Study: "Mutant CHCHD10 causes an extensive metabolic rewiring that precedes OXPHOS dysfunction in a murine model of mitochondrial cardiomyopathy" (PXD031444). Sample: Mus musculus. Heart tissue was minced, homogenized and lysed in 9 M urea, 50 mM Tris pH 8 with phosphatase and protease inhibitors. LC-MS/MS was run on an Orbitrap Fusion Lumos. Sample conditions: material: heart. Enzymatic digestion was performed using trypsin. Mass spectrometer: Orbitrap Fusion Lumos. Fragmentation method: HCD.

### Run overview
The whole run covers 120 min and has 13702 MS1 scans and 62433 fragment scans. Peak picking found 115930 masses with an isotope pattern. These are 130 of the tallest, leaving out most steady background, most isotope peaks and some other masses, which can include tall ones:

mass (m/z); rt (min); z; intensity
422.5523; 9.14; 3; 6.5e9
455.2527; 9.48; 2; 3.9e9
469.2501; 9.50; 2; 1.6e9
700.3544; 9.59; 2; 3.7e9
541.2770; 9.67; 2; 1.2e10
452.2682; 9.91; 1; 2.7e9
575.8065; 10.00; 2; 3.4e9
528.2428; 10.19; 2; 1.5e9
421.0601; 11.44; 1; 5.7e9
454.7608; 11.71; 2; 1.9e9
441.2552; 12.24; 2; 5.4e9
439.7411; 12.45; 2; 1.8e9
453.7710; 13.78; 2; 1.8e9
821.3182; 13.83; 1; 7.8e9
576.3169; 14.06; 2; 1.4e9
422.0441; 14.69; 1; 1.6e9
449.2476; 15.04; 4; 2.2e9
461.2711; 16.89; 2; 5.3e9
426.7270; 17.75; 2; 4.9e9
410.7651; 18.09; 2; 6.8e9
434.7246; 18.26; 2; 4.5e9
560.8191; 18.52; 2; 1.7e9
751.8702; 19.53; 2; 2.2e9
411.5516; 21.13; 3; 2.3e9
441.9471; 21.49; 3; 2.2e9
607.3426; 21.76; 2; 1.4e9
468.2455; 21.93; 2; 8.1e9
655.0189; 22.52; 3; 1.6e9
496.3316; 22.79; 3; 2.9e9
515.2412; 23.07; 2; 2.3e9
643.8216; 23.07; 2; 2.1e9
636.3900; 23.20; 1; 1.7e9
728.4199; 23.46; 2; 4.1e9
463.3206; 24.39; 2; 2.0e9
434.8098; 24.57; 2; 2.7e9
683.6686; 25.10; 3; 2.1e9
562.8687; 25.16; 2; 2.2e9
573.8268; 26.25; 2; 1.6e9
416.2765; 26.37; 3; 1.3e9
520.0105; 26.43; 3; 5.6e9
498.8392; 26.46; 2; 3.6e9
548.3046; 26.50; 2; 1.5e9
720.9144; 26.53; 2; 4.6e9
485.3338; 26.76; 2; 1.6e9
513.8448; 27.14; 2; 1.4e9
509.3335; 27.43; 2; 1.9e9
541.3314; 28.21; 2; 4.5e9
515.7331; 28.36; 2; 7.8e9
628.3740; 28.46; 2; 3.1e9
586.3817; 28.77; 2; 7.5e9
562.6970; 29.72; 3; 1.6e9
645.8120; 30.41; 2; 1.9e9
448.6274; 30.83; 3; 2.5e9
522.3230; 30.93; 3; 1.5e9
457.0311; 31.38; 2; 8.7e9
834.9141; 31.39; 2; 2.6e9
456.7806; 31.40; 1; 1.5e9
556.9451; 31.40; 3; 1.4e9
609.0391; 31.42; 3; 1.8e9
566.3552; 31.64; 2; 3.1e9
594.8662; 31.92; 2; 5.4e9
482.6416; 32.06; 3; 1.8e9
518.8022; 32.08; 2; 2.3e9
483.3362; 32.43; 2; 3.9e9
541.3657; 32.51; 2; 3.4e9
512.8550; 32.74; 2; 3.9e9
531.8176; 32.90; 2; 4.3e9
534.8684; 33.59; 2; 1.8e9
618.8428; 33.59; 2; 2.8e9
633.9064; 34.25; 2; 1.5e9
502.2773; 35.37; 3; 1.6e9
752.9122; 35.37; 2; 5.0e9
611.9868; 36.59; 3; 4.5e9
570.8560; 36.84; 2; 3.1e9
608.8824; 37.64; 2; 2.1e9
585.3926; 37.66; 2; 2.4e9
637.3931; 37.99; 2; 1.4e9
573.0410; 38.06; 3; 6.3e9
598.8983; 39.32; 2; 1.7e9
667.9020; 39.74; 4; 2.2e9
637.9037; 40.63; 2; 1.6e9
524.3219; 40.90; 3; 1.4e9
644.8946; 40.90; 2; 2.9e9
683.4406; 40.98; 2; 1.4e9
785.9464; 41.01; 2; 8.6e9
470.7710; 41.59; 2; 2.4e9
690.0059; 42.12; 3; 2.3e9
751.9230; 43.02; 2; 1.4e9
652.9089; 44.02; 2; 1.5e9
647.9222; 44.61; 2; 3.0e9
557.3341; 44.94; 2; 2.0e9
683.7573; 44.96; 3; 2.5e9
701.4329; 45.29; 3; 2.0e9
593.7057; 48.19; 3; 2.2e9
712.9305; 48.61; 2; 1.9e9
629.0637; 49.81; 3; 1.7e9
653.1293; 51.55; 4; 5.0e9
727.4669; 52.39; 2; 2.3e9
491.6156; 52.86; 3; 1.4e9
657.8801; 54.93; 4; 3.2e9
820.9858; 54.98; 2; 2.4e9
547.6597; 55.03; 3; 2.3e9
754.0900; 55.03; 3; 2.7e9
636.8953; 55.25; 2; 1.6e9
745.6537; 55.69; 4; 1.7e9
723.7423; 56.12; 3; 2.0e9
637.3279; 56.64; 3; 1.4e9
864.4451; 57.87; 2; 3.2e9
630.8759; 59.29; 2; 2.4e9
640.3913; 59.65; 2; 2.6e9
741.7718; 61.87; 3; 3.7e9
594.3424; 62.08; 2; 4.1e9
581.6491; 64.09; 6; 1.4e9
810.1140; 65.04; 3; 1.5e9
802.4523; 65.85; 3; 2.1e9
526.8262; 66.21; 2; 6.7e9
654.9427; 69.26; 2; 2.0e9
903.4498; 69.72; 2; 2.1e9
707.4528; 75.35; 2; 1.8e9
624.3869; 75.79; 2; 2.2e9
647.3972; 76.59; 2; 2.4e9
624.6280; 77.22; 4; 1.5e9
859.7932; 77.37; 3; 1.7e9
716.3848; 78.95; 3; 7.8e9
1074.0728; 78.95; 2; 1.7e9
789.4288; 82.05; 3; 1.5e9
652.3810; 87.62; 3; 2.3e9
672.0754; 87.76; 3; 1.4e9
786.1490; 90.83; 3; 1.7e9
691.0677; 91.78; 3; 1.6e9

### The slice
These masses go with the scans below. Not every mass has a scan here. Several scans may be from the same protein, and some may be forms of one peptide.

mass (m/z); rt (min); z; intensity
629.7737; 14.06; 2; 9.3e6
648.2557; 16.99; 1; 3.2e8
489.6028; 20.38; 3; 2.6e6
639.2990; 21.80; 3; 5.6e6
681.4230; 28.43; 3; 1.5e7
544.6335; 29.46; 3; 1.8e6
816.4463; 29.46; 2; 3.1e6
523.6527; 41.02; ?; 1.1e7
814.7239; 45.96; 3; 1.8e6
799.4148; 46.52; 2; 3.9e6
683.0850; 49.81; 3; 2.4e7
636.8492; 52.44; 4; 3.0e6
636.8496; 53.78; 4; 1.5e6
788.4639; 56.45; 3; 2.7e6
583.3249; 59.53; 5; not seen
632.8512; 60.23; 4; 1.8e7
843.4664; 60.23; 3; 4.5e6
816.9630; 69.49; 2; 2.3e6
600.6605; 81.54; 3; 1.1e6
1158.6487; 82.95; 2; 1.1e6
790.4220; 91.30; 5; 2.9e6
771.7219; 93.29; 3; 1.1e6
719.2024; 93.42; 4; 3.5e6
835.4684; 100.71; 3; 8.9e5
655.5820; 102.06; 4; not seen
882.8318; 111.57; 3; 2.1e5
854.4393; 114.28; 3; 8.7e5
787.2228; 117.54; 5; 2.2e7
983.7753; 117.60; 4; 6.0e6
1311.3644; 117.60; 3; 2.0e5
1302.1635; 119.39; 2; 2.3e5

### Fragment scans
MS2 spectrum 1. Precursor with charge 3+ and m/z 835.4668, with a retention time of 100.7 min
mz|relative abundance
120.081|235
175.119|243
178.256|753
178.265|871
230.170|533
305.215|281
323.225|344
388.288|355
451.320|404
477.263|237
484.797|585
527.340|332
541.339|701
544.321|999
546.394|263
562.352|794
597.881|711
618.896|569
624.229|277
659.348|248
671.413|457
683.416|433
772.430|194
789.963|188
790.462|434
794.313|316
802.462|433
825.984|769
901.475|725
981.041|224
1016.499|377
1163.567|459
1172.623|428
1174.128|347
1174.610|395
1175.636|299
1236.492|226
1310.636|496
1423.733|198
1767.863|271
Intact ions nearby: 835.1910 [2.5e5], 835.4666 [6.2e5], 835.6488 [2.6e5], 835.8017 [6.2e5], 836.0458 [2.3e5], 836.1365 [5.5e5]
Fragment annotation: {"immonium F": 120.081, "y1+": 175.119, "intact tag": 305.215, "b3++": 484.797, "b4++": 541.339, "y6+": 544.321, "b5++": 597.881, "y7+": 659.348, "b6++": 671.413, "y8+": 772.430, "b8++": 802.462, "y9+": 901.475, "b11++": 981.041, "y10+": 1016.499, "y11+": 1163.567, "y12+": 1310.636, "y13+": 1423.733, "y16+": 1767.863}
Top candidate: (+304.21)-K(+304.21)AC(+57.02)LIFFDEIDAIGGAR
Probability correct: 0.99
From: 26S proteasome regulatory subunit 7 (Psmc2, P46471)

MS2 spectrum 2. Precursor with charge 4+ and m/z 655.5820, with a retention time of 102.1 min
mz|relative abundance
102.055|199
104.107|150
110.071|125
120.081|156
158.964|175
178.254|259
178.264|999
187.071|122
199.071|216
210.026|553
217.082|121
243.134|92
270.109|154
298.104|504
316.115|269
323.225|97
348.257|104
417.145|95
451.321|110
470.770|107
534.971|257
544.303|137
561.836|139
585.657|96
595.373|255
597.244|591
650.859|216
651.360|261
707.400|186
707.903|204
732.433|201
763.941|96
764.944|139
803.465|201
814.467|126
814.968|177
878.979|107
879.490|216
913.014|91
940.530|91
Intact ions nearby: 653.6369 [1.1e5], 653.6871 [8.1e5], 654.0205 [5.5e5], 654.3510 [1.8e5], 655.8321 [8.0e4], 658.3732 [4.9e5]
Fragment annotation: {"immonium E": 102.055, "immonium H": 110.071, "immonium F": 120.081, "b2+": 187.071, "b3-H2O+": 298.104, "b3+": 316.115, "y1+": 451.321, "y6++": 470.770, "y7++": 544.303, "y3+": 595.373, "y9++": 650.859, "y9++ isotope": 651.360, "y10++": 707.400, "y10++ isotope": 707.903, "y4+": 732.433, "y11++": 763.941, "y5+": 803.465, "y12++": 814.467, "y12++ isotope": 814.968, "y13++": 878.979, "y6+": 940.530}
Top candidate: (+42.01)-GSELESAM(+15.99)ETLINVFHAHSGK(+304.21)
Probability correct: 0.99
From: Protein S100 (S100a1, Q91V77)

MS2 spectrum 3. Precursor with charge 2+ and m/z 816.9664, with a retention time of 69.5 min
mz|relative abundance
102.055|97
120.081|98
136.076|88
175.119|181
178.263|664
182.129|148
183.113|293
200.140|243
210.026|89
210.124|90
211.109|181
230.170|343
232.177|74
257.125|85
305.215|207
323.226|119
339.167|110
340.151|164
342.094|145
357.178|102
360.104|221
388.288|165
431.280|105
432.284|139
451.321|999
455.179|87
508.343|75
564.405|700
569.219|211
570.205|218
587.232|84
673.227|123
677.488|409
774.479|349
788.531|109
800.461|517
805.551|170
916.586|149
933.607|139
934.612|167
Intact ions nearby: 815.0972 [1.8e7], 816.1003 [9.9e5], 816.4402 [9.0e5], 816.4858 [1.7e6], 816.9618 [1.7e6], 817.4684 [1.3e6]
Fragment annotation: {"immonium E": 102.055, "a2+": 200.140, "b2-H2O+": 210.124, "b2-NH3+": 211.109, "internal QQ": 257.125, "intact tag": 305.215, "b3-H2O+": 339.167, "b3-NH3+": 340.151, "internal EDD-H2O": 342.094, "b3+": 357.178, "internal EDD": 360.104, "y1+": 451.321, "b4-NH3+": 455.179, "y2+": 564.405, "b5-H2O+": 569.219, "b5-NH3+": 570.205, "b5+": 587.232, "y3+": 677.488, "y4+": 805.551, "y5-NH3+": 916.586, "y5+": 933.607}
Top candidate: QVEDDIQQLLK(+304.21)
Probability correct: 0.90
From: 26S proteasome regulatory subunit 7 (Psmc2, P46471)

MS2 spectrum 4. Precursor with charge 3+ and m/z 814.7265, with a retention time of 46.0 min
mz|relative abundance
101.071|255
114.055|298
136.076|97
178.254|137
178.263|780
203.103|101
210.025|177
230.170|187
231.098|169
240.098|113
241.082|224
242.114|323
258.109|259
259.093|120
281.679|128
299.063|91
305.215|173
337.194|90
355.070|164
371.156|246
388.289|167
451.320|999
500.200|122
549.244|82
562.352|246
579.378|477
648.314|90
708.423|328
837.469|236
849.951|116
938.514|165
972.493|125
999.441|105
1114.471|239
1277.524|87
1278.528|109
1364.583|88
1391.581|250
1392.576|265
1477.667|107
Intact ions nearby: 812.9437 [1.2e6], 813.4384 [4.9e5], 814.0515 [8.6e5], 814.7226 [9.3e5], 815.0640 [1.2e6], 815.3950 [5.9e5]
Fragment annotation: {"immonium Q": 101.071, "b1+": 114.055, "immonium Y": 136.076, "internal TE-CO": 203.103, "internal TE": 231.098, "internal QE-H2O": 240.098, "internal EE-H2O": 241.082, "b2+": 242.114, "internal QE": 258.109, "internal EE": 259.093, "y2-NH3++": 281.679, "intact tag": 305.215, "b3+": 371.156, "y1+": 451.320, "b4+": 500.200, "internal RDYN": 549.244, "y2-NH3+": 562.352, "y2+": 579.378, "y3+": 708.423, "y4+": 837.469, "y11++": 849.951, "y5+": 938.514, "b8+": 999.441, "b9+": 1114.471, "b10+": 1277.524, "b10+ isotope": 1278.528, "b11+": 1391.581, "b11+ isotope": 1392.576}
Top candidate: (+42.01)-AQEEEDVRDYNLTEEQK(+304.21)
Probability correct: 0.99
From: Protein archease (Zbtb8os, Q505B7)

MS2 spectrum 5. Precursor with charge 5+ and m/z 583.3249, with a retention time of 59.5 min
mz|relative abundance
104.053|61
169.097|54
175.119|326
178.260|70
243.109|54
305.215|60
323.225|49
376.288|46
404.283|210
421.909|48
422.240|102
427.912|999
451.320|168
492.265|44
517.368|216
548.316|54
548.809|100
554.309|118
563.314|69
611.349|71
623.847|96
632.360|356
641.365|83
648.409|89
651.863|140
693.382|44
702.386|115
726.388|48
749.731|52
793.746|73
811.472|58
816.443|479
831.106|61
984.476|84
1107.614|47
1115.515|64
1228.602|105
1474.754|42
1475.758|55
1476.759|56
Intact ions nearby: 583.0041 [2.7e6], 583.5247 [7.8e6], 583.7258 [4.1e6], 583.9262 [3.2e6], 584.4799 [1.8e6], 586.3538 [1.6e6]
Fragment annotation: {"immonium M": 104.053, "internal PA": 169.097, "y1+": 175.119, "intact tag": 305.215, "a1+": 376.288, "b1+": 404.283, "y11+++": 427.912, "y8-NH3++": 492.265, "b2+": 517.368, "y9-H2O++": 548.316, "y9-NH3++": 548.809, "y11-H2O++": 632.360, "y11++": 641.365, "b3+": 648.409, "b9++": 651.863, "b10-H2O++": 693.382, "b10++": 702.386, "b12++": 816.443}
Top candidate: (+304.21)-VLMATNRPDTLDPALMRPGRLDR
Probability correct: 0.90
From: 26S proteasome regulatory subunit 7 (Psmc2, P46471)

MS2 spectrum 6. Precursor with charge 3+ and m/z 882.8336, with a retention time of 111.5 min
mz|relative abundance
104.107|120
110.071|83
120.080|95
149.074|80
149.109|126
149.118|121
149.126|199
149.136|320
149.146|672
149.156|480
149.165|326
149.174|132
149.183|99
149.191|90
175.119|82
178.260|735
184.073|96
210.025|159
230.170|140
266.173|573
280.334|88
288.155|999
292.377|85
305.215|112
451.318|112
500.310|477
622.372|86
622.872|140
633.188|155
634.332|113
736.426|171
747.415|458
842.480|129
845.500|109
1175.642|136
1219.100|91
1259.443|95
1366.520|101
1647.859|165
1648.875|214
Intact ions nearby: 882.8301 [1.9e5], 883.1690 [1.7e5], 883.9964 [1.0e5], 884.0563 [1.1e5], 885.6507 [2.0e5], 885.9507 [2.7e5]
Fragment annotation: {"immonium F": 120.080, "y1+": 175.119, "intact tag": 305.215, "b3++": 500.310, "b5++": 622.372, "y5+": 634.332, "b7++": 736.426, "y6+": 747.415, "y10+": 1175.642}
Top candidate: (+304.21)-K(+304.21)FDPFLDLSLDIPSQFR
Probability correct: 0.90
From: Ubiquitin carboxyl-terminal hydrolase 3 (Usp3, Q91W36)

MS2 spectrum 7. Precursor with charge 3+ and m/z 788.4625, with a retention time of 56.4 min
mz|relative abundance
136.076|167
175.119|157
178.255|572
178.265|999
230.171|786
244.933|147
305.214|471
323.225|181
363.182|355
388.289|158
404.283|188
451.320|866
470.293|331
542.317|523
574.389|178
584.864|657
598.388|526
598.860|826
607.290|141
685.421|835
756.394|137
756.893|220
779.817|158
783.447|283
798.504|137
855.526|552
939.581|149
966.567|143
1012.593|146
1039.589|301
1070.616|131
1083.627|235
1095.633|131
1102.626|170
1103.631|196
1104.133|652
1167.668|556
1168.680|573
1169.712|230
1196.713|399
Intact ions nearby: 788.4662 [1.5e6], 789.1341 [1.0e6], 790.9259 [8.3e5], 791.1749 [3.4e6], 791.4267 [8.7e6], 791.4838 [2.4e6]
Fragment annotation: {"intact tag": 305.214, "y1+": 451.320, "b3++": 470.293, "b5++": 542.317, "y2+": 598.388, "b6++": 598.860, "y3+": 685.421, "b10++": 783.447, "y4+": 798.504, "y5+": 855.526, "b3+": 939.581, "y7+": 1070.616, "b5+": 1083.627, "y8+": 1167.668, "y8+ isotope": 1168.680, "b6+": 1196.713}
Top candidate: (+304.21)-SK(+304.21)DSGLPSQGLSFK(+304.21)
Probability correct: 0.99
From: Disks large homolog 2 (Dlg2, Q91XM9)

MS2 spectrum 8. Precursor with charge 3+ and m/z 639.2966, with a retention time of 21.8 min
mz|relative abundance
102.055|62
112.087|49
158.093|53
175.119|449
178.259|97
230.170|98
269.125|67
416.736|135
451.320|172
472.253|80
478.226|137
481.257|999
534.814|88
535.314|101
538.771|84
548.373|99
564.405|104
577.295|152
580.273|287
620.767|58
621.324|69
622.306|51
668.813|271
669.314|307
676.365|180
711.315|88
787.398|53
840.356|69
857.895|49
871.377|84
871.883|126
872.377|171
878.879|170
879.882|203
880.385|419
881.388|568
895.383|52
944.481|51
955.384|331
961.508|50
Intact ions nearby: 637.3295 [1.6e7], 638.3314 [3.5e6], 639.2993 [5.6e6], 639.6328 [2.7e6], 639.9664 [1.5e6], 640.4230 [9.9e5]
Fragment annotation: {"immonium E": 102.055, "immonium R-NH3": 112.087, "y1-NH3+": 158.093, "y1+": 175.119, "y7++": 416.736, "y8-H2O++": 472.253, "y4+": 478.226, "y8++": 481.257, "y9++": 538.771, "y5+": 577.295, "b2+": 580.273, "b7++": 620.767, "y11++": 668.813, "y11++ isotope": 669.314, "y6+": 676.365, "b3+": 711.315, "b4+": 840.356, "y8-NH3+": 944.481, "b5+": 955.384, "y8+": 961.508}
Top candidate: (+304.21)-C(+57.02)DMEDERVVSSER
Probability correct: 0.90
From: Ras-related protein Rab-3A (Rab3a, P63011)

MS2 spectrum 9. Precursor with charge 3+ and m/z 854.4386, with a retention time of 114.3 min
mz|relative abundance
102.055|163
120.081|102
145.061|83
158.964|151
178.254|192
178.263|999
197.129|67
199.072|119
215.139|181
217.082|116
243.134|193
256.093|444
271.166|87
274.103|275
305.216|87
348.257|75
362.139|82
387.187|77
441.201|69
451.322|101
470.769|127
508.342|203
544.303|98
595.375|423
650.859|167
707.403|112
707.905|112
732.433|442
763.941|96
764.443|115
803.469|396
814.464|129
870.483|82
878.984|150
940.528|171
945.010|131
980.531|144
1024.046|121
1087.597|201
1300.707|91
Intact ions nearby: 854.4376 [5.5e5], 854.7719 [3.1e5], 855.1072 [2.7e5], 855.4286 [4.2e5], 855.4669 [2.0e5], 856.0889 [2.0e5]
Relative to scan 2, the neutral mass is about 58.00 Da lighter. Recurring here: scan 2's y6+, y6++, y7++, y9++, y10++, y11++, y12++ and y13++.
Fragment annotation: {"immonium E": 102.055, "immonium F": 120.081, "b2+": 145.061, "internal TL-H2O": 197.129, "internal SE-H2O": 199.072, "internal TL": 215.139, "internal SE": 217.082, "internal EL": 243.134, "b3-H2O+": 256.093, "b3+": 274.103, "intact tag": 305.216, "internal MET": 362.139, "b4+": 387.187, "y1+": 451.322, "y6++": 470.769, "y2+": 508.342, "y7++": 544.303, "y3+": 595.375, "y9++": 650.859, "y10++": 707.403, "y10++ isotope": 707.905, "y4+": 732.433, "y11++": 763.941, "y11++ isotope": 764.443, "y5+": 803.469, "y12++": 814.464, "y13++": 878.984, "y6+": 940.528, "y7+": 1087.597, "y9+": 1300.707}
Top candidate: GSELESAMETLINVFHAHSGK(+304.21)
Probability correct: 0.99
From: Protein S100 (S100a1, Q91V77)

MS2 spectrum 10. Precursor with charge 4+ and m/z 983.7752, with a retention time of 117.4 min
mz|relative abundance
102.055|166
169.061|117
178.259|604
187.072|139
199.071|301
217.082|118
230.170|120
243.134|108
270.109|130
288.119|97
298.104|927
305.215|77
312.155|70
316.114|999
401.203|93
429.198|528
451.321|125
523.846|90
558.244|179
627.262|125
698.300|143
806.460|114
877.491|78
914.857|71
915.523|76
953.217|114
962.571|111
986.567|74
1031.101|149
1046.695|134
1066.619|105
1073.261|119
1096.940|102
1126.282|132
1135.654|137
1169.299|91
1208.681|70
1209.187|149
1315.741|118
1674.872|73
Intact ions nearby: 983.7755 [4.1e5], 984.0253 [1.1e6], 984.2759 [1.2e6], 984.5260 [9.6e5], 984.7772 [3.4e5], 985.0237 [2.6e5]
Compared with scan 2, the neutral mass is about 1312.77 Da heavier. Shared peaks include that scan's b2+, b3+ and y1+.
Fragment annotation: {"immonium E": 102.055, "b2-H2O+": 169.061, "b2+": 187.072, "internal SE-H2O": 199.071, "internal SE": 217.082, "internal EL": 243.134, "a3+": 288.119, "b3-H2O+": 298.104, "intact tag": 305.215, "b3+": 316.114, "a4+": 401.203, "b4+": 429.198, "y1+": 451.321, "y3++": 523.846, "b5+": 558.244, "b6-H2O+": 627.262, "b7-H2O+": 698.300, "y16+++": 914.857, "y9++": 962.571, "y10++": 1031.101, "y3+": 1046.695, "y11++": 1066.619, "y13++": 1208.681, "y13++ isotope": 1209.187}
Top candidate: (+42.01)-GSELESAMETLINVFHAHSGK(+304.21)EGDK(+304.21)YK(+304.21)
Probability correct: 0.90
From: Protein S100 (S100a1, Q91V77)

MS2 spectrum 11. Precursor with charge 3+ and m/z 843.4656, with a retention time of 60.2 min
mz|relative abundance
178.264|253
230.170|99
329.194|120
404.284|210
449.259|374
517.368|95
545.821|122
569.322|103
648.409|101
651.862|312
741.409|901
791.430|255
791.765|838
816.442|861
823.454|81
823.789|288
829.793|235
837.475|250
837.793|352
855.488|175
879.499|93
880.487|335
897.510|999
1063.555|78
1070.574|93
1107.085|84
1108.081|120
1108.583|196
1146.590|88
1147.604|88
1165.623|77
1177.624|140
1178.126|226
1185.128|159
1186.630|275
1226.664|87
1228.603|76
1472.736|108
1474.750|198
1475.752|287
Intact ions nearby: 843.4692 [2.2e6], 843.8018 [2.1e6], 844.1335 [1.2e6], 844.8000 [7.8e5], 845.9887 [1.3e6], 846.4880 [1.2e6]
Against scan 5, this peptide measures about 384.21 Da lighter. Shared peaks include scan 5's b1+, b2+, b3+, b9++ and b12++. Moved by the same mass, divided by the ion's charge: that scan's y11++ to 449.259 (y8++ here).
Fragment annotation: {"y3+": 329.194, "b1+": 404.284, "y8++": 449.259, "b2+": 517.368, "b7++": 545.821, "internal PALMR": 569.322, "b3+": 648.409, "b9++": 651.862, "b12++": 816.442, "precursor-NH3+++": 837.793, "y8-NH3+": 880.487, "y8+": 897.510, "y11+": 1226.664}
Top candidate: (+304.21)-VLMATNRPDTLDPALMRPGR
Probability correct: 0.90
From: 26S proteasome regulatory subunit 7 (Psmc2, P46471)

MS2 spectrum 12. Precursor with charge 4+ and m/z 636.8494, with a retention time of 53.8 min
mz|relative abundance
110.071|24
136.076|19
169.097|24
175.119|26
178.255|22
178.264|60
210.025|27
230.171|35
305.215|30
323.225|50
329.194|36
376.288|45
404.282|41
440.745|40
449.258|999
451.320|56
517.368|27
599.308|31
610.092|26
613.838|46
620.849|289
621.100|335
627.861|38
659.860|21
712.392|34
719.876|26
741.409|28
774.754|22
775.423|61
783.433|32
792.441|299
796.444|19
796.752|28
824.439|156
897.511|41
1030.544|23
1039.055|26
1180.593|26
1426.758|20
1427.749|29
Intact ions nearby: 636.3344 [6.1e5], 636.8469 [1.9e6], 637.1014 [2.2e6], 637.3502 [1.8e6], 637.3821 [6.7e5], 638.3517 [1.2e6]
Compared with scan 11, the neutral mass is about 15.99 Da heavier. Recurring here: that scan's b1+, b2+, y3+, y8+ and y8++. Shifted by that mass, divided by the ion's charge: scan 11's b9++ to 659.860, b12++ to 824.439.
Fragment annotation: {"internal PA": 169.097, "y1+": 175.119, "intact tag": 305.215, "y3+": 329.194, "a1+": 376.288, "b1+": 404.282, "y8-NH3++": 440.745, "y8++": 449.258, "b2+": 517.368, "y5-NH3+": 599.308, "y11++": 613.838, "precursor-CH4SO++++": 620.849, "precursor-CH4SO++++ isotope": 621.100, "b9++": 659.860, "y6-NH3+": 712.392, "y13++": 719.876, "y7-NH3+": 783.433, "b12++": 824.439, "y8+": 897.511, "b16++": 1030.544}
Top candidate: (+304.21)-VLM(+15.99)ATNRPDTLDPALMRPGR
Probability correct: 0.90
From: 26S proteasome regulatory subunit 7 (Psmc2, P46471)

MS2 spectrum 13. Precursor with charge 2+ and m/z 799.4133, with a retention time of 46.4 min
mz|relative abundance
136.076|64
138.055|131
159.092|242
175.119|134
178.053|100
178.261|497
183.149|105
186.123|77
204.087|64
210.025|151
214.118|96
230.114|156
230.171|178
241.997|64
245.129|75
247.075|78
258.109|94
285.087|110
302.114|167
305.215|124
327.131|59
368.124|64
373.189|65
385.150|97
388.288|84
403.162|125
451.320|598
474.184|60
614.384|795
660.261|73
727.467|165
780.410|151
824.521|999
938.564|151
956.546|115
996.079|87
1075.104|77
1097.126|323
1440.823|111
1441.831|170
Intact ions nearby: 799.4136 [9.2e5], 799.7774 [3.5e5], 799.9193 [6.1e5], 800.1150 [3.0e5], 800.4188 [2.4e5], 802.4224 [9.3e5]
Fragment annotation: {"immonium Y": 136.076, "immonium W": 159.092, "internal TQ": 230.114, "internal QE": 258.109, "b2+": 302.114, "intact tag": 305.215, "b3-H2O+": 385.150, "b3+": 403.162, "y1+": 451.320, "internal DTQE": 474.184, "y2+": 614.384, "b5+": 660.261, "y3+": 727.467, "y4+": 824.521, "y5+": 938.564}
Top candidate: WDTQENPIYK(+304.21)
Probability correct: 0.99
From: a variant or close relative of Integrin beta-1 (Itgb1, P09055)

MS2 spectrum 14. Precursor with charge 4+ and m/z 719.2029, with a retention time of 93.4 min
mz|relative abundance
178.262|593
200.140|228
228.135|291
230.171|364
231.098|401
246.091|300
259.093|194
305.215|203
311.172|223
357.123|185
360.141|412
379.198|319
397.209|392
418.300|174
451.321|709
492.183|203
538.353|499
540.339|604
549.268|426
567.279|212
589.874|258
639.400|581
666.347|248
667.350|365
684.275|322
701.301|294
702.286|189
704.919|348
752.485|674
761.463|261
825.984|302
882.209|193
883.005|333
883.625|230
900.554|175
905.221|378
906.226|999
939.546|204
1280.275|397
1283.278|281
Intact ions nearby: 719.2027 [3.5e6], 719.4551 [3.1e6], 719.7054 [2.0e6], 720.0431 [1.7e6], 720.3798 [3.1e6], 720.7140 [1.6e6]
Fragment annotation: {"intact tag": 305.215, "b1+": 418.300, "y1+": 451.321, "b4++": 540.339, "b5++": 589.874, "b7++": 704.919, "b8++": 761.463, "b9++": 825.984, "b10++": 883.005, "y2+": 883.625, "b11++": 939.546}
Top candidate: (+304.21)-IK(+304.21)NDVTELENLIK(+304.21)K(+304.21)
Probability correct: 0.99
From: Swi5-dependent recombination DNA repair protein 1 homolog (Sfr1, Q8BP27)

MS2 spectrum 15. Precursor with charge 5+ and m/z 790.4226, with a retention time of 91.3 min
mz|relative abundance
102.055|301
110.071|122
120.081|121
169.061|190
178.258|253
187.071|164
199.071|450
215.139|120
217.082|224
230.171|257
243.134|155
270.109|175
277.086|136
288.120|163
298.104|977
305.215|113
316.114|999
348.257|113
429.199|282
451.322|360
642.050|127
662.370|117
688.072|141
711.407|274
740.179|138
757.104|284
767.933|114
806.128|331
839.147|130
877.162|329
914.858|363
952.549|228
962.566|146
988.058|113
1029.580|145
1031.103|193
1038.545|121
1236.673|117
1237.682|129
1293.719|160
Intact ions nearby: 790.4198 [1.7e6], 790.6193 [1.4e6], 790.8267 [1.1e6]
Relative to scan 10, the neutral mass is about 16.00 Da heavier. Shared peaks include scan 10's b2+, b3+, b4+, y1+, y9++, y10++ and y16+++.
Fragment annotation: {"immonium E": 102.055, "immonium H": 110.071, "immonium F": 120.081, "b2-H2O+": 169.061, "b2+": 187.071, "internal SE-H2O": 199.071, "internal TL": 215.139, "internal SE": 217.082, "internal EL": 243.134, "internal M(+15.99)E": 277.086, "a3+": 288.120, "b3-H2O+": 298.104, "intact tag": 305.215, "b3+": 316.114, "b4+": 429.199, "y1+": 451.322, "y9+++": 642.050, "y11+++": 711.407, "y12+++": 757.104, "y13+++": 806.128, "y14+++": 839.147, "y15+++": 877.162, "y16+++": 914.858, "y17+++": 952.549, "y9++": 962.566, "y10++": 1031.103}
Top candidate: (+42.01)-GSELESAM(+15.99)ETLINVFHAHSGK(+304.21)EGDK(+304.21)YK(+304.21)
Probability correct: 0.99
From: Protein S100 (S100a1, Q91V77)

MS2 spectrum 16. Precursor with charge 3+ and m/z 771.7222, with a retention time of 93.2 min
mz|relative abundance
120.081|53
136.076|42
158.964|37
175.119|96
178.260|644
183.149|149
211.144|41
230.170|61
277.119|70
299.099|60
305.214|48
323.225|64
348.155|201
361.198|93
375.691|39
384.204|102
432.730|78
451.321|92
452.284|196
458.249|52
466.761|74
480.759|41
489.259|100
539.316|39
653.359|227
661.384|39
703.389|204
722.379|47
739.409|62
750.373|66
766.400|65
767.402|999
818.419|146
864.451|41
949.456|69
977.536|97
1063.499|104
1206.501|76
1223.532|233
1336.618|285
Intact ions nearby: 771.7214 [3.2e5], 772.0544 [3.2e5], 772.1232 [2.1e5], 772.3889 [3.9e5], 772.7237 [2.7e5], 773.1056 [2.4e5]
Fragment annotation: {"immonium F": 120.081, "y1+": 175.119, "internal PI-CO": 183.149, "internal PI": 211.144, "intact tag": 305.214, "y2+": 361.198, "b1+": 452.284, "y3+": 489.259, "b2+": 539.316, "b3+": 653.359, "y5+": 703.389, "a4+": 739.409, "b4-NH3+": 750.373, "b4+": 767.402, "y6+": 818.419, "b5+": 864.451, "y7+": 949.456, "b6+": 977.536, "y8+": 1063.499, "y9-NH3+": 1206.501, "y9+": 1223.532, "y10+": 1336.618}
Top candidate: (+304.21)-FSNNPILC(+57.02)NMDTIQWR
Probability correct: 0.99
From: Epidermal growth factor receptor (Egfr, Q01279)

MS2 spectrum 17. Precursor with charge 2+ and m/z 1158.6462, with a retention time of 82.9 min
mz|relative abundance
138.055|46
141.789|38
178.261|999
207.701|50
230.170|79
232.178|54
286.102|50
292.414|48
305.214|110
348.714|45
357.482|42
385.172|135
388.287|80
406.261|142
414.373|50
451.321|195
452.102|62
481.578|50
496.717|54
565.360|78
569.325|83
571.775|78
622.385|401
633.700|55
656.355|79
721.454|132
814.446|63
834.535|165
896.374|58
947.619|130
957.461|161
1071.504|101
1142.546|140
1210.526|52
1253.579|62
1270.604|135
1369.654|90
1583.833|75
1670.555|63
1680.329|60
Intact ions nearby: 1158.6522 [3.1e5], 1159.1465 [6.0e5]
Fragment annotation: {"intact tag": 305.214, "b1+": 406.261, "y1+": 451.321, "y2+": 565.360, "b2+": 569.325, "y3+": 622.385, "b3+": 656.355, "y4+": 721.454, "y5+": 834.535, "y6+": 947.619, "b5+": 957.461, "b6+": 1071.504, "b7+": 1142.546, "b8-NH3+": 1253.579, "b8+": 1270.604, "b9+": 1369.654}
Top candidate: (+304.21)-TYSWDNAQVLLVGNK(+304.21)
Probability correct: 0.70
Alternative assignments: (+304.21)-TYSWDNAQVILVGNK(+304.21) (confidence 0.30)
From: Ras-related protein Rab-3A (Rab3a, P63011) (or a close relative)

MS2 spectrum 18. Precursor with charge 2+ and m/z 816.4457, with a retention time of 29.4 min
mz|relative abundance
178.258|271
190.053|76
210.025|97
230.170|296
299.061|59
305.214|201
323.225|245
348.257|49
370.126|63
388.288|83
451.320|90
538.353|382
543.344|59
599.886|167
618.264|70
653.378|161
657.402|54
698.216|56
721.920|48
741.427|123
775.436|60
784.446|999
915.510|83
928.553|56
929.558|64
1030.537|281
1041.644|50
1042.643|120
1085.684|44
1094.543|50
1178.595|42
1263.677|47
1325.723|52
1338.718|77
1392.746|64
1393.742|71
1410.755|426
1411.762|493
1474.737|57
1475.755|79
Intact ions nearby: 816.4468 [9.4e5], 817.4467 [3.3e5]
Fragment annotation: {"b1+": 190.053, "intact tag": 305.214, "b3-CH4SO+": 370.126, "y1+": 451.320, "y2+": 538.353, "y4++": 543.344, "y5++": 599.886, "y3+": 653.378, "y6++": 657.402, "y7++": 721.920, "precursor-CH4SO++": 784.446, "b5-CH4SO+": 915.510, "b6-CH4SO+": 1030.537, "y4+": 1085.684, "b6+": 1094.543}
Top candidate: (+42.01)-M(+15.99)EDIK(+304.21)DSK(+304.21)
Probability correct: 0.99
From: Ectonucleoside triphosphate diphosphohydrolase 1 (Entpd1, P55772)

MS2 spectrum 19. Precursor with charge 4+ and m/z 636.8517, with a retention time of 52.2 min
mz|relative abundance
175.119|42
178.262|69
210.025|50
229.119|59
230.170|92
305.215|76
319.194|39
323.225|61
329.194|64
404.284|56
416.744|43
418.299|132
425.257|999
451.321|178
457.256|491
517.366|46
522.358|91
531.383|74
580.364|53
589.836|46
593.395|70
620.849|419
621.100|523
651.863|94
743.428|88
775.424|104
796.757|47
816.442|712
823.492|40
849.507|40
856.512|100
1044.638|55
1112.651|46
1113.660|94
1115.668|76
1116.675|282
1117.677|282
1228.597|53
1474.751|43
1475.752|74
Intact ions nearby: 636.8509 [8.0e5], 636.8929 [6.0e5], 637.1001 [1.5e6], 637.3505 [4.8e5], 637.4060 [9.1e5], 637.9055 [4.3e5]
Same precursor as scan 12, but 2 min earlier. A modification may sit on another residue here, which would move the fragments between the two sites. Shared peaks include that scan's b1+, b2+, y1+ and y3+.
Fragment annotation: {"y1+": 175.119, "intact tag": 305.215, "y3+": 329.194, "b1+": 404.284, "y8-CH4SO++": 425.257, "y8++": 457.256, "b2+": 517.366, "precursor-CH4SO++++": 620.849, "precursor-CH4SO++++ isotope": 621.100, "b9++": 651.863, "y8-CH4SO+": 849.507}
Top candidate: (+304.21)-VLMATNRPDTLDPALM(+15.99)RPGR
Probability correct: 0.90
From: 26S proteasome regulatory subunit 7 (Psmc2, P46471)

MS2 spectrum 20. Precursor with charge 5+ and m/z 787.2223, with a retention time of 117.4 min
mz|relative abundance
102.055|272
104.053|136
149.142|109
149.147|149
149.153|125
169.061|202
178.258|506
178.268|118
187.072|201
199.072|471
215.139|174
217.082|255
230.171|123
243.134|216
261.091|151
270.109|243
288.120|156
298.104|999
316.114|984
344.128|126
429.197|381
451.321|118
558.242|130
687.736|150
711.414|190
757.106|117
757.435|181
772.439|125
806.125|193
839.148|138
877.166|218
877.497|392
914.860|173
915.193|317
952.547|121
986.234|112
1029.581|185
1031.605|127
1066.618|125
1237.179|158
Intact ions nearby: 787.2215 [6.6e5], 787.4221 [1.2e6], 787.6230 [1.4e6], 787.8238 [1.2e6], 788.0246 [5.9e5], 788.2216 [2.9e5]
Same neutral mass as scan 10, in a different charge state and at about the same time. Recurring here: that scan's b2+, b3+, b4+, b5+, y1+, y11++ and y16+++.
Fragment annotation: {"immonium E": 102.055, "immonium M": 104.053, "b2-H2O+": 169.061, "b2+": 187.072, "internal SE-H2O": 199.072, "internal TL": 215.139, "internal SE": 217.082, "internal EL": 243.134, "internal ME": 261.091, "a3+": 288.120, "b3-H2O+": 298.104, "b3+": 316.114, "b4+": 429.197, "y1+": 451.321, "b5+": 558.242, "y10+++": 687.736, "y11+++": 711.414, "y12+++": 757.106, "y12+++ isotope": 757.435, "y13+++": 806.125, "y14+++": 839.148, "y15+++": 877.166, "y15+++ isotope": 877.497, "y16+++": 914.860, "y16+++ isotope": 915.193, "y17+++": 952.547, "y18+++": 986.234, "y11++": 1066.618}
Top candidate: (+42.01)-GSELESAMETLINVFHAHSGK(+304.21)EGDK(+304.21)YK(+304.21)
Probability correct: 0.99
From: Protein S100 (S100a1, Q91V77)

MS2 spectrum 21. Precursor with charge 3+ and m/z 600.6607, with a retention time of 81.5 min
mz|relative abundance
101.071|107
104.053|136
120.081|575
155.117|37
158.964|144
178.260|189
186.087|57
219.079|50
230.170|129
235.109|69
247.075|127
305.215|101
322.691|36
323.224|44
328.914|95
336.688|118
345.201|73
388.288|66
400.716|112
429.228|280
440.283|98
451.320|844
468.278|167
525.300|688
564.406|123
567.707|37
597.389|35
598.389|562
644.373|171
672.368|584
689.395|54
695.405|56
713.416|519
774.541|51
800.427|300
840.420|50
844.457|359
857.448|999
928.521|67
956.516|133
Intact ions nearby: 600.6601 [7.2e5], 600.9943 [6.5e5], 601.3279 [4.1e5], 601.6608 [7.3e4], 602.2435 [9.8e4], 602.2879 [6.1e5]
Fragment annotation: {"immonium Q": 101.071, "immonium M": 104.053, "immonium F": 120.081, "internal QG": 186.087, "internal MD-CO": 219.079, "internal MD": 247.075, "intact tag": 305.215, "a1+": 440.283, "y1+": 451.320, "b1+": 468.278, "b2+": 525.300, "y2+": 598.389, "a3+": 644.373, "b3+": 672.368, "y3-H2O+": 695.405, "y3+": 713.416, "b4+": 800.427, "b5-NH3+": 840.420, "y4+": 844.457, "b5+": 857.448, "a6+": 928.521, "b6+": 956.516}
Top candidate: (+304.21)-YGFQGVMDFK(+304.21)
Probability correct: 0.99
From: Phytanoyl-CoA dioxygenase, peroxisomal (Phyh, O35386)

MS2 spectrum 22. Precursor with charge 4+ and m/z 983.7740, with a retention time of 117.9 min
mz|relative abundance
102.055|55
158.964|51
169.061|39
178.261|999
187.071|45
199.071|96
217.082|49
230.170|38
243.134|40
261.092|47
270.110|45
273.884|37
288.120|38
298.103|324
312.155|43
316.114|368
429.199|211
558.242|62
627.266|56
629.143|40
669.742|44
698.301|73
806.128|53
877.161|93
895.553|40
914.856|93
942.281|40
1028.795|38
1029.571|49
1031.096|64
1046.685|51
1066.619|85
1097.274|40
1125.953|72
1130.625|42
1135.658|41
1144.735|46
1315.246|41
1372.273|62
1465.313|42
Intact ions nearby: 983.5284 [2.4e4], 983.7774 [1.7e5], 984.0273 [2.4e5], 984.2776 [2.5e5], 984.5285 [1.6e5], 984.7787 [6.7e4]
Same precursor as scan 10. Shared peaks include scan 10's b2+, b3+, b4+, b5+, y3+, y10++, y11++ and y16+++.
Fragment annotation: {"immonium E": 102.055, "b2-H2O+": 169.061, "b2+": 187.071, "internal SE-H2O": 199.071, "internal SE": 217.082, "internal EL": 243.134, "internal ME": 261.092, "a3+": 288.120, "b3-H2O+": 298.103, "b3+": 316.114, "b4+": 429.199, "b5+": 558.242, "b6-H2O+": 627.266, "b7-H2O+": 698.301, "y13+++": 806.128, "y15+++": 877.161, "y16+++": 914.856, "y10++": 1031.096, "y3+": 1046.685, "y11++": 1066.619, "y15++": 1315.246}
Top candidate: (+42.01)-GSELESAMETLINVFHAHSGK(+304.21)EGDK(+304.21)YK(+304.21)
Probability correct: 0.90
From: Protein S100 (S100a1, Q91V77)

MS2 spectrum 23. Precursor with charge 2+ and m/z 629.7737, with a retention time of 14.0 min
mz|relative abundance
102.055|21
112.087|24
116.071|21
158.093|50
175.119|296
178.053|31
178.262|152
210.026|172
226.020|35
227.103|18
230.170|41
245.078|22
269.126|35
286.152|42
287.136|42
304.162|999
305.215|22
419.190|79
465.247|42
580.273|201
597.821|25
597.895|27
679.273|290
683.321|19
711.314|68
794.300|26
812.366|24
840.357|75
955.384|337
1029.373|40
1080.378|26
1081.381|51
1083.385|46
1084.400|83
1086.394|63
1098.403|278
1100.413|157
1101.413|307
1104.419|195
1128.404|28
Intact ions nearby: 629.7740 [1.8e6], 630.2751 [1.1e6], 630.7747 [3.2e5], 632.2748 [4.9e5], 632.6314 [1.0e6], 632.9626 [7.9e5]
Relative to scan 8, the neutral mass is about 657.34 Da lighter. Shared peaks include scan 8's b2+, b3+, b4+, b5+ and y1+.
Fragment annotation: {"immonium E": 102.055, "immonium R-NH3": 112.087, "y1-NH3+": 158.093, "y1+": 175.119, "internal ED": 245.078, "y2-H2O+": 286.152, "y2-NH3+": 287.136, "y2+": 304.162, "intact tag": 305.215, "y3+": 419.190, "b1+": 465.247, "b2+": 580.273, "y5+": 679.273, "a3+": 683.321, "b3+": 711.314, "y6+": 794.300, "a4+": 812.366, "b4+": 840.357, "b5+": 955.384}
Top candidate: (+304.21)-C(+57.02)DMEDER
Probability correct: 0.99
From: Ras-related protein Rab-3A (Rab3a, P63011) (or a close relative)

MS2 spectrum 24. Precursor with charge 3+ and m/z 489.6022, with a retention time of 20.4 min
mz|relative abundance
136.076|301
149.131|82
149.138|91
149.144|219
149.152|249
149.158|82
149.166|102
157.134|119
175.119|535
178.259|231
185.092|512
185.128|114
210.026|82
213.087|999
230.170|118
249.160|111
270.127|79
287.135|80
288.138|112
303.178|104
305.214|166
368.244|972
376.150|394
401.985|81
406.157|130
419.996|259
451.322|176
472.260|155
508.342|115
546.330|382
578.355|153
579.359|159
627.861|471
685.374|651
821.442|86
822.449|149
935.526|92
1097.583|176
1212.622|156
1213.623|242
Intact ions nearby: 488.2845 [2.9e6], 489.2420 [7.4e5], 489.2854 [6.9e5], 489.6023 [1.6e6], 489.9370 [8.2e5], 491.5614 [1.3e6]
Fragment annotation: {"immonium Y": 136.076, "a2+": 185.092, "b2+": 213.087, "intact tag": 305.214, "y3++": 368.244, "b3+": 376.150, "y1+": 451.322, "y7++": 546.330, "y8++": 627.861, "y9++": 685.374}
Top candidate: PDYLGADQRK(+304.21)
Probability correct: 0.99
From: 26S proteasome regulatory subunit 7 (Psmc2, P46471)

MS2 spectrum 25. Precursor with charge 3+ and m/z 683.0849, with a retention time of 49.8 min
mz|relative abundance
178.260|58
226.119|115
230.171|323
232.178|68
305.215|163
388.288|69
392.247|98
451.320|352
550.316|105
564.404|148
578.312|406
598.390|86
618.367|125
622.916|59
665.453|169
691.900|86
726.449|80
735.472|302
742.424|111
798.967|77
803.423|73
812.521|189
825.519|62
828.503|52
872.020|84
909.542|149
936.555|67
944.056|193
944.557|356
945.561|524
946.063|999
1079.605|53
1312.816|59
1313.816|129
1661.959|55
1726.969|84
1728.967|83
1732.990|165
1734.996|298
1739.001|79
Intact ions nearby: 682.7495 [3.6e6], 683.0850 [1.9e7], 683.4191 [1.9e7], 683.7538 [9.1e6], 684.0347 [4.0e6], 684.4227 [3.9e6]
Fragment annotation: {"intact tag": 305.215, "b1+": 392.247, "y1+": 451.320, "a3+": 550.316, "y2+": 564.404, "b3+": 578.312, "b6++": 618.367, "y5++": 622.916, "y3+": 665.453, "b7++": 691.900, "y7++": 735.472, "b8++": 742.424, "b9++": 798.967, "b5+": 803.423, "y4+": 812.521, "y9++": 828.503}
Top candidate: (+304.21)-SGEPQK(+304.21)FTLK(+304.21)
Probability correct: 0.99
From: Integrin beta-1 (Itgb1, P09055)

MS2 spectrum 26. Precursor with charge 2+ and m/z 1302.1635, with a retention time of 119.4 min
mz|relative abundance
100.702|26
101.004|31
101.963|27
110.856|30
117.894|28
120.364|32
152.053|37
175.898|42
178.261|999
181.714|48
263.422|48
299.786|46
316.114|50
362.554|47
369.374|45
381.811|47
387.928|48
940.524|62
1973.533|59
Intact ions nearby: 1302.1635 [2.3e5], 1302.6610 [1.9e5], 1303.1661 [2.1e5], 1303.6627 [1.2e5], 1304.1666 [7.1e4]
Fragment annotation: {"b3+": 316.114, "y6+": 940.524}
Top candidate: (+42.01)-GSELESAMETLINVFHAHSGK(+304.21)
Probability correct: 0.60
From: Protein S100 (S100a1, Q91V77), if the peptide is right

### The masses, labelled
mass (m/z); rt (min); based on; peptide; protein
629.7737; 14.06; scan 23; (+304.21)-C(+57.02)DMEDER; Rab3a (or a close relative)
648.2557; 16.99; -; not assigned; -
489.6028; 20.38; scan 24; PDYLGADQRK(+304.21); Psmc2
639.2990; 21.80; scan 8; (+304.21)-C(+57.02)DMEDERVVSSER; Rab3a
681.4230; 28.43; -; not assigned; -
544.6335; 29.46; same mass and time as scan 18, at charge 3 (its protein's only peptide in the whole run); (+42.01)-M(+15.99)EDIK(+304.21)DSK(+304.21); Entpd1 (rests on one peptide)
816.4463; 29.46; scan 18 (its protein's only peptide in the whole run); (+42.01)-M(+15.99)EDIK(+304.21)DSK(+304.21); Entpd1 (rests on one peptide)
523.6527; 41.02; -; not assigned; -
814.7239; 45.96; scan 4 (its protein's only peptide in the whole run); (+42.01)-AQEEEDVRDYNLTEEQK(+304.21); Zbtb8os (rests on one peptide)
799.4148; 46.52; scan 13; WDTQENPIYK(+304.21); a variant or close relative of Itgb1
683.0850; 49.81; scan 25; (+304.21)-SGEPQK(+304.21)FTLK(+304.21); Itgb1
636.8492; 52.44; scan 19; (+304.21)-VLMATNRPDTLDPALM(+15.99)RPGR; Psmc2
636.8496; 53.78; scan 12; (+304.21)-VLM(+15.99)ATNRPDTLDPALMRPGR; Psmc2
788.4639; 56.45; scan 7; (+304.21)-SK(+304.21)DSGLPSQGLSFK(+304.21); Dlg2
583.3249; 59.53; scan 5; (+304.21)-VLMATNRPDTLDPALMRPGRLDR; Psmc2
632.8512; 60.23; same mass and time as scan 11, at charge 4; (+304.21)-VLMATNRPDTLDPALMRPGR; Psmc2
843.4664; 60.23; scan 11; (+304.21)-VLMATNRPDTLDPALMRPGR; Psmc2
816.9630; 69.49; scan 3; QVEDDIQQLLK(+304.21); Psmc2
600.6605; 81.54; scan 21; (+304.21)-YGFQGVMDFK(+304.21); Phyh
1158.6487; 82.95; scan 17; (+304.21)-TYSWDNAQVLLVGNK(+304.21) (I or L uncertain); Rab3a (or a close relative)
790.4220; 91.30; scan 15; (+42.01)-GSELESAM(+15.99)ETLINVFHAHSGK(+304.21)EGDK(+304.21)YK(+304.21); S100a1
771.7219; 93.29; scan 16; (+304.21)-FSNNPILC(+57.02)NMDTIQWR; Egfr
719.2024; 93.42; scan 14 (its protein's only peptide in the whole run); (+304.21)-IK(+304.21)NDVTELENLIK(+304.21)K(+304.21); Sfr1 (rests on one peptide)
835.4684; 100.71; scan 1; (+304.21)-K(+304.21)AC(+57.02)LIFFDEIDAIGGAR; Psmc2
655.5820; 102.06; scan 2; (+42.01)-GSELESAM(+15.99)ETLINVFHAHSGK(+304.21); S100a1
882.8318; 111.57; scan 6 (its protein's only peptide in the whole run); (+304.21)-K(+304.21)FDPFLDLSLDIPSQFR; Usp3 (rests on one peptide)
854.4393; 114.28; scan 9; GSELESAMETLINVFHAHSGK(+304.21); S100a1
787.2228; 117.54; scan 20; (+42.01)-GSELESAMETLINVFHAHSGK(+304.21)EGDK(+304.21)YK(+304.21); S100a1
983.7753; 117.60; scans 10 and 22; (+42.01)-GSELESAMETLINVFHAHSGK(+304.21)EGDK(+304.21)YK(+304.21); S100a1
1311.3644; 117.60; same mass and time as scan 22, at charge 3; (+42.01)-GSELESAMETLINVFHAHSGK(+304.21)EGDK(+304.21)YK(+304.21); S100a1
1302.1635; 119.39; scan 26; (+42.01)-GSELESAMETLINVFHAHSGK(+304.21) (uncertain); S100a1, if the peptide is right

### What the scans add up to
- Scans 1, 3, 5, 11, 12, 19 and 24: 5 peptides of 26S proteasome regulatory subunit 7 (Psmc2, P46471). These scans cover residues 2-11, 47-57, 268-284 and 317-339 of its 433 residues.
- Scans 2, 9, 10, 15, 20 and 22: 2 peptides of Protein S100 (S100a1, Q91V77). These scans cover residues 2-28 of its 94 residues. Scan 26 may belong here too.
- Scans 8, 17 and 23: 3 peptides of Ras-related protein Rab-3A (Rab3a, P63011). These scans cover residues 122-149 of its 220 residues. 2 of the peptides could also come from a close relative.
- Scans 13 and 25: 2 peptides of Integrin beta-1 (Itgb1, P09055) or of its close relatives.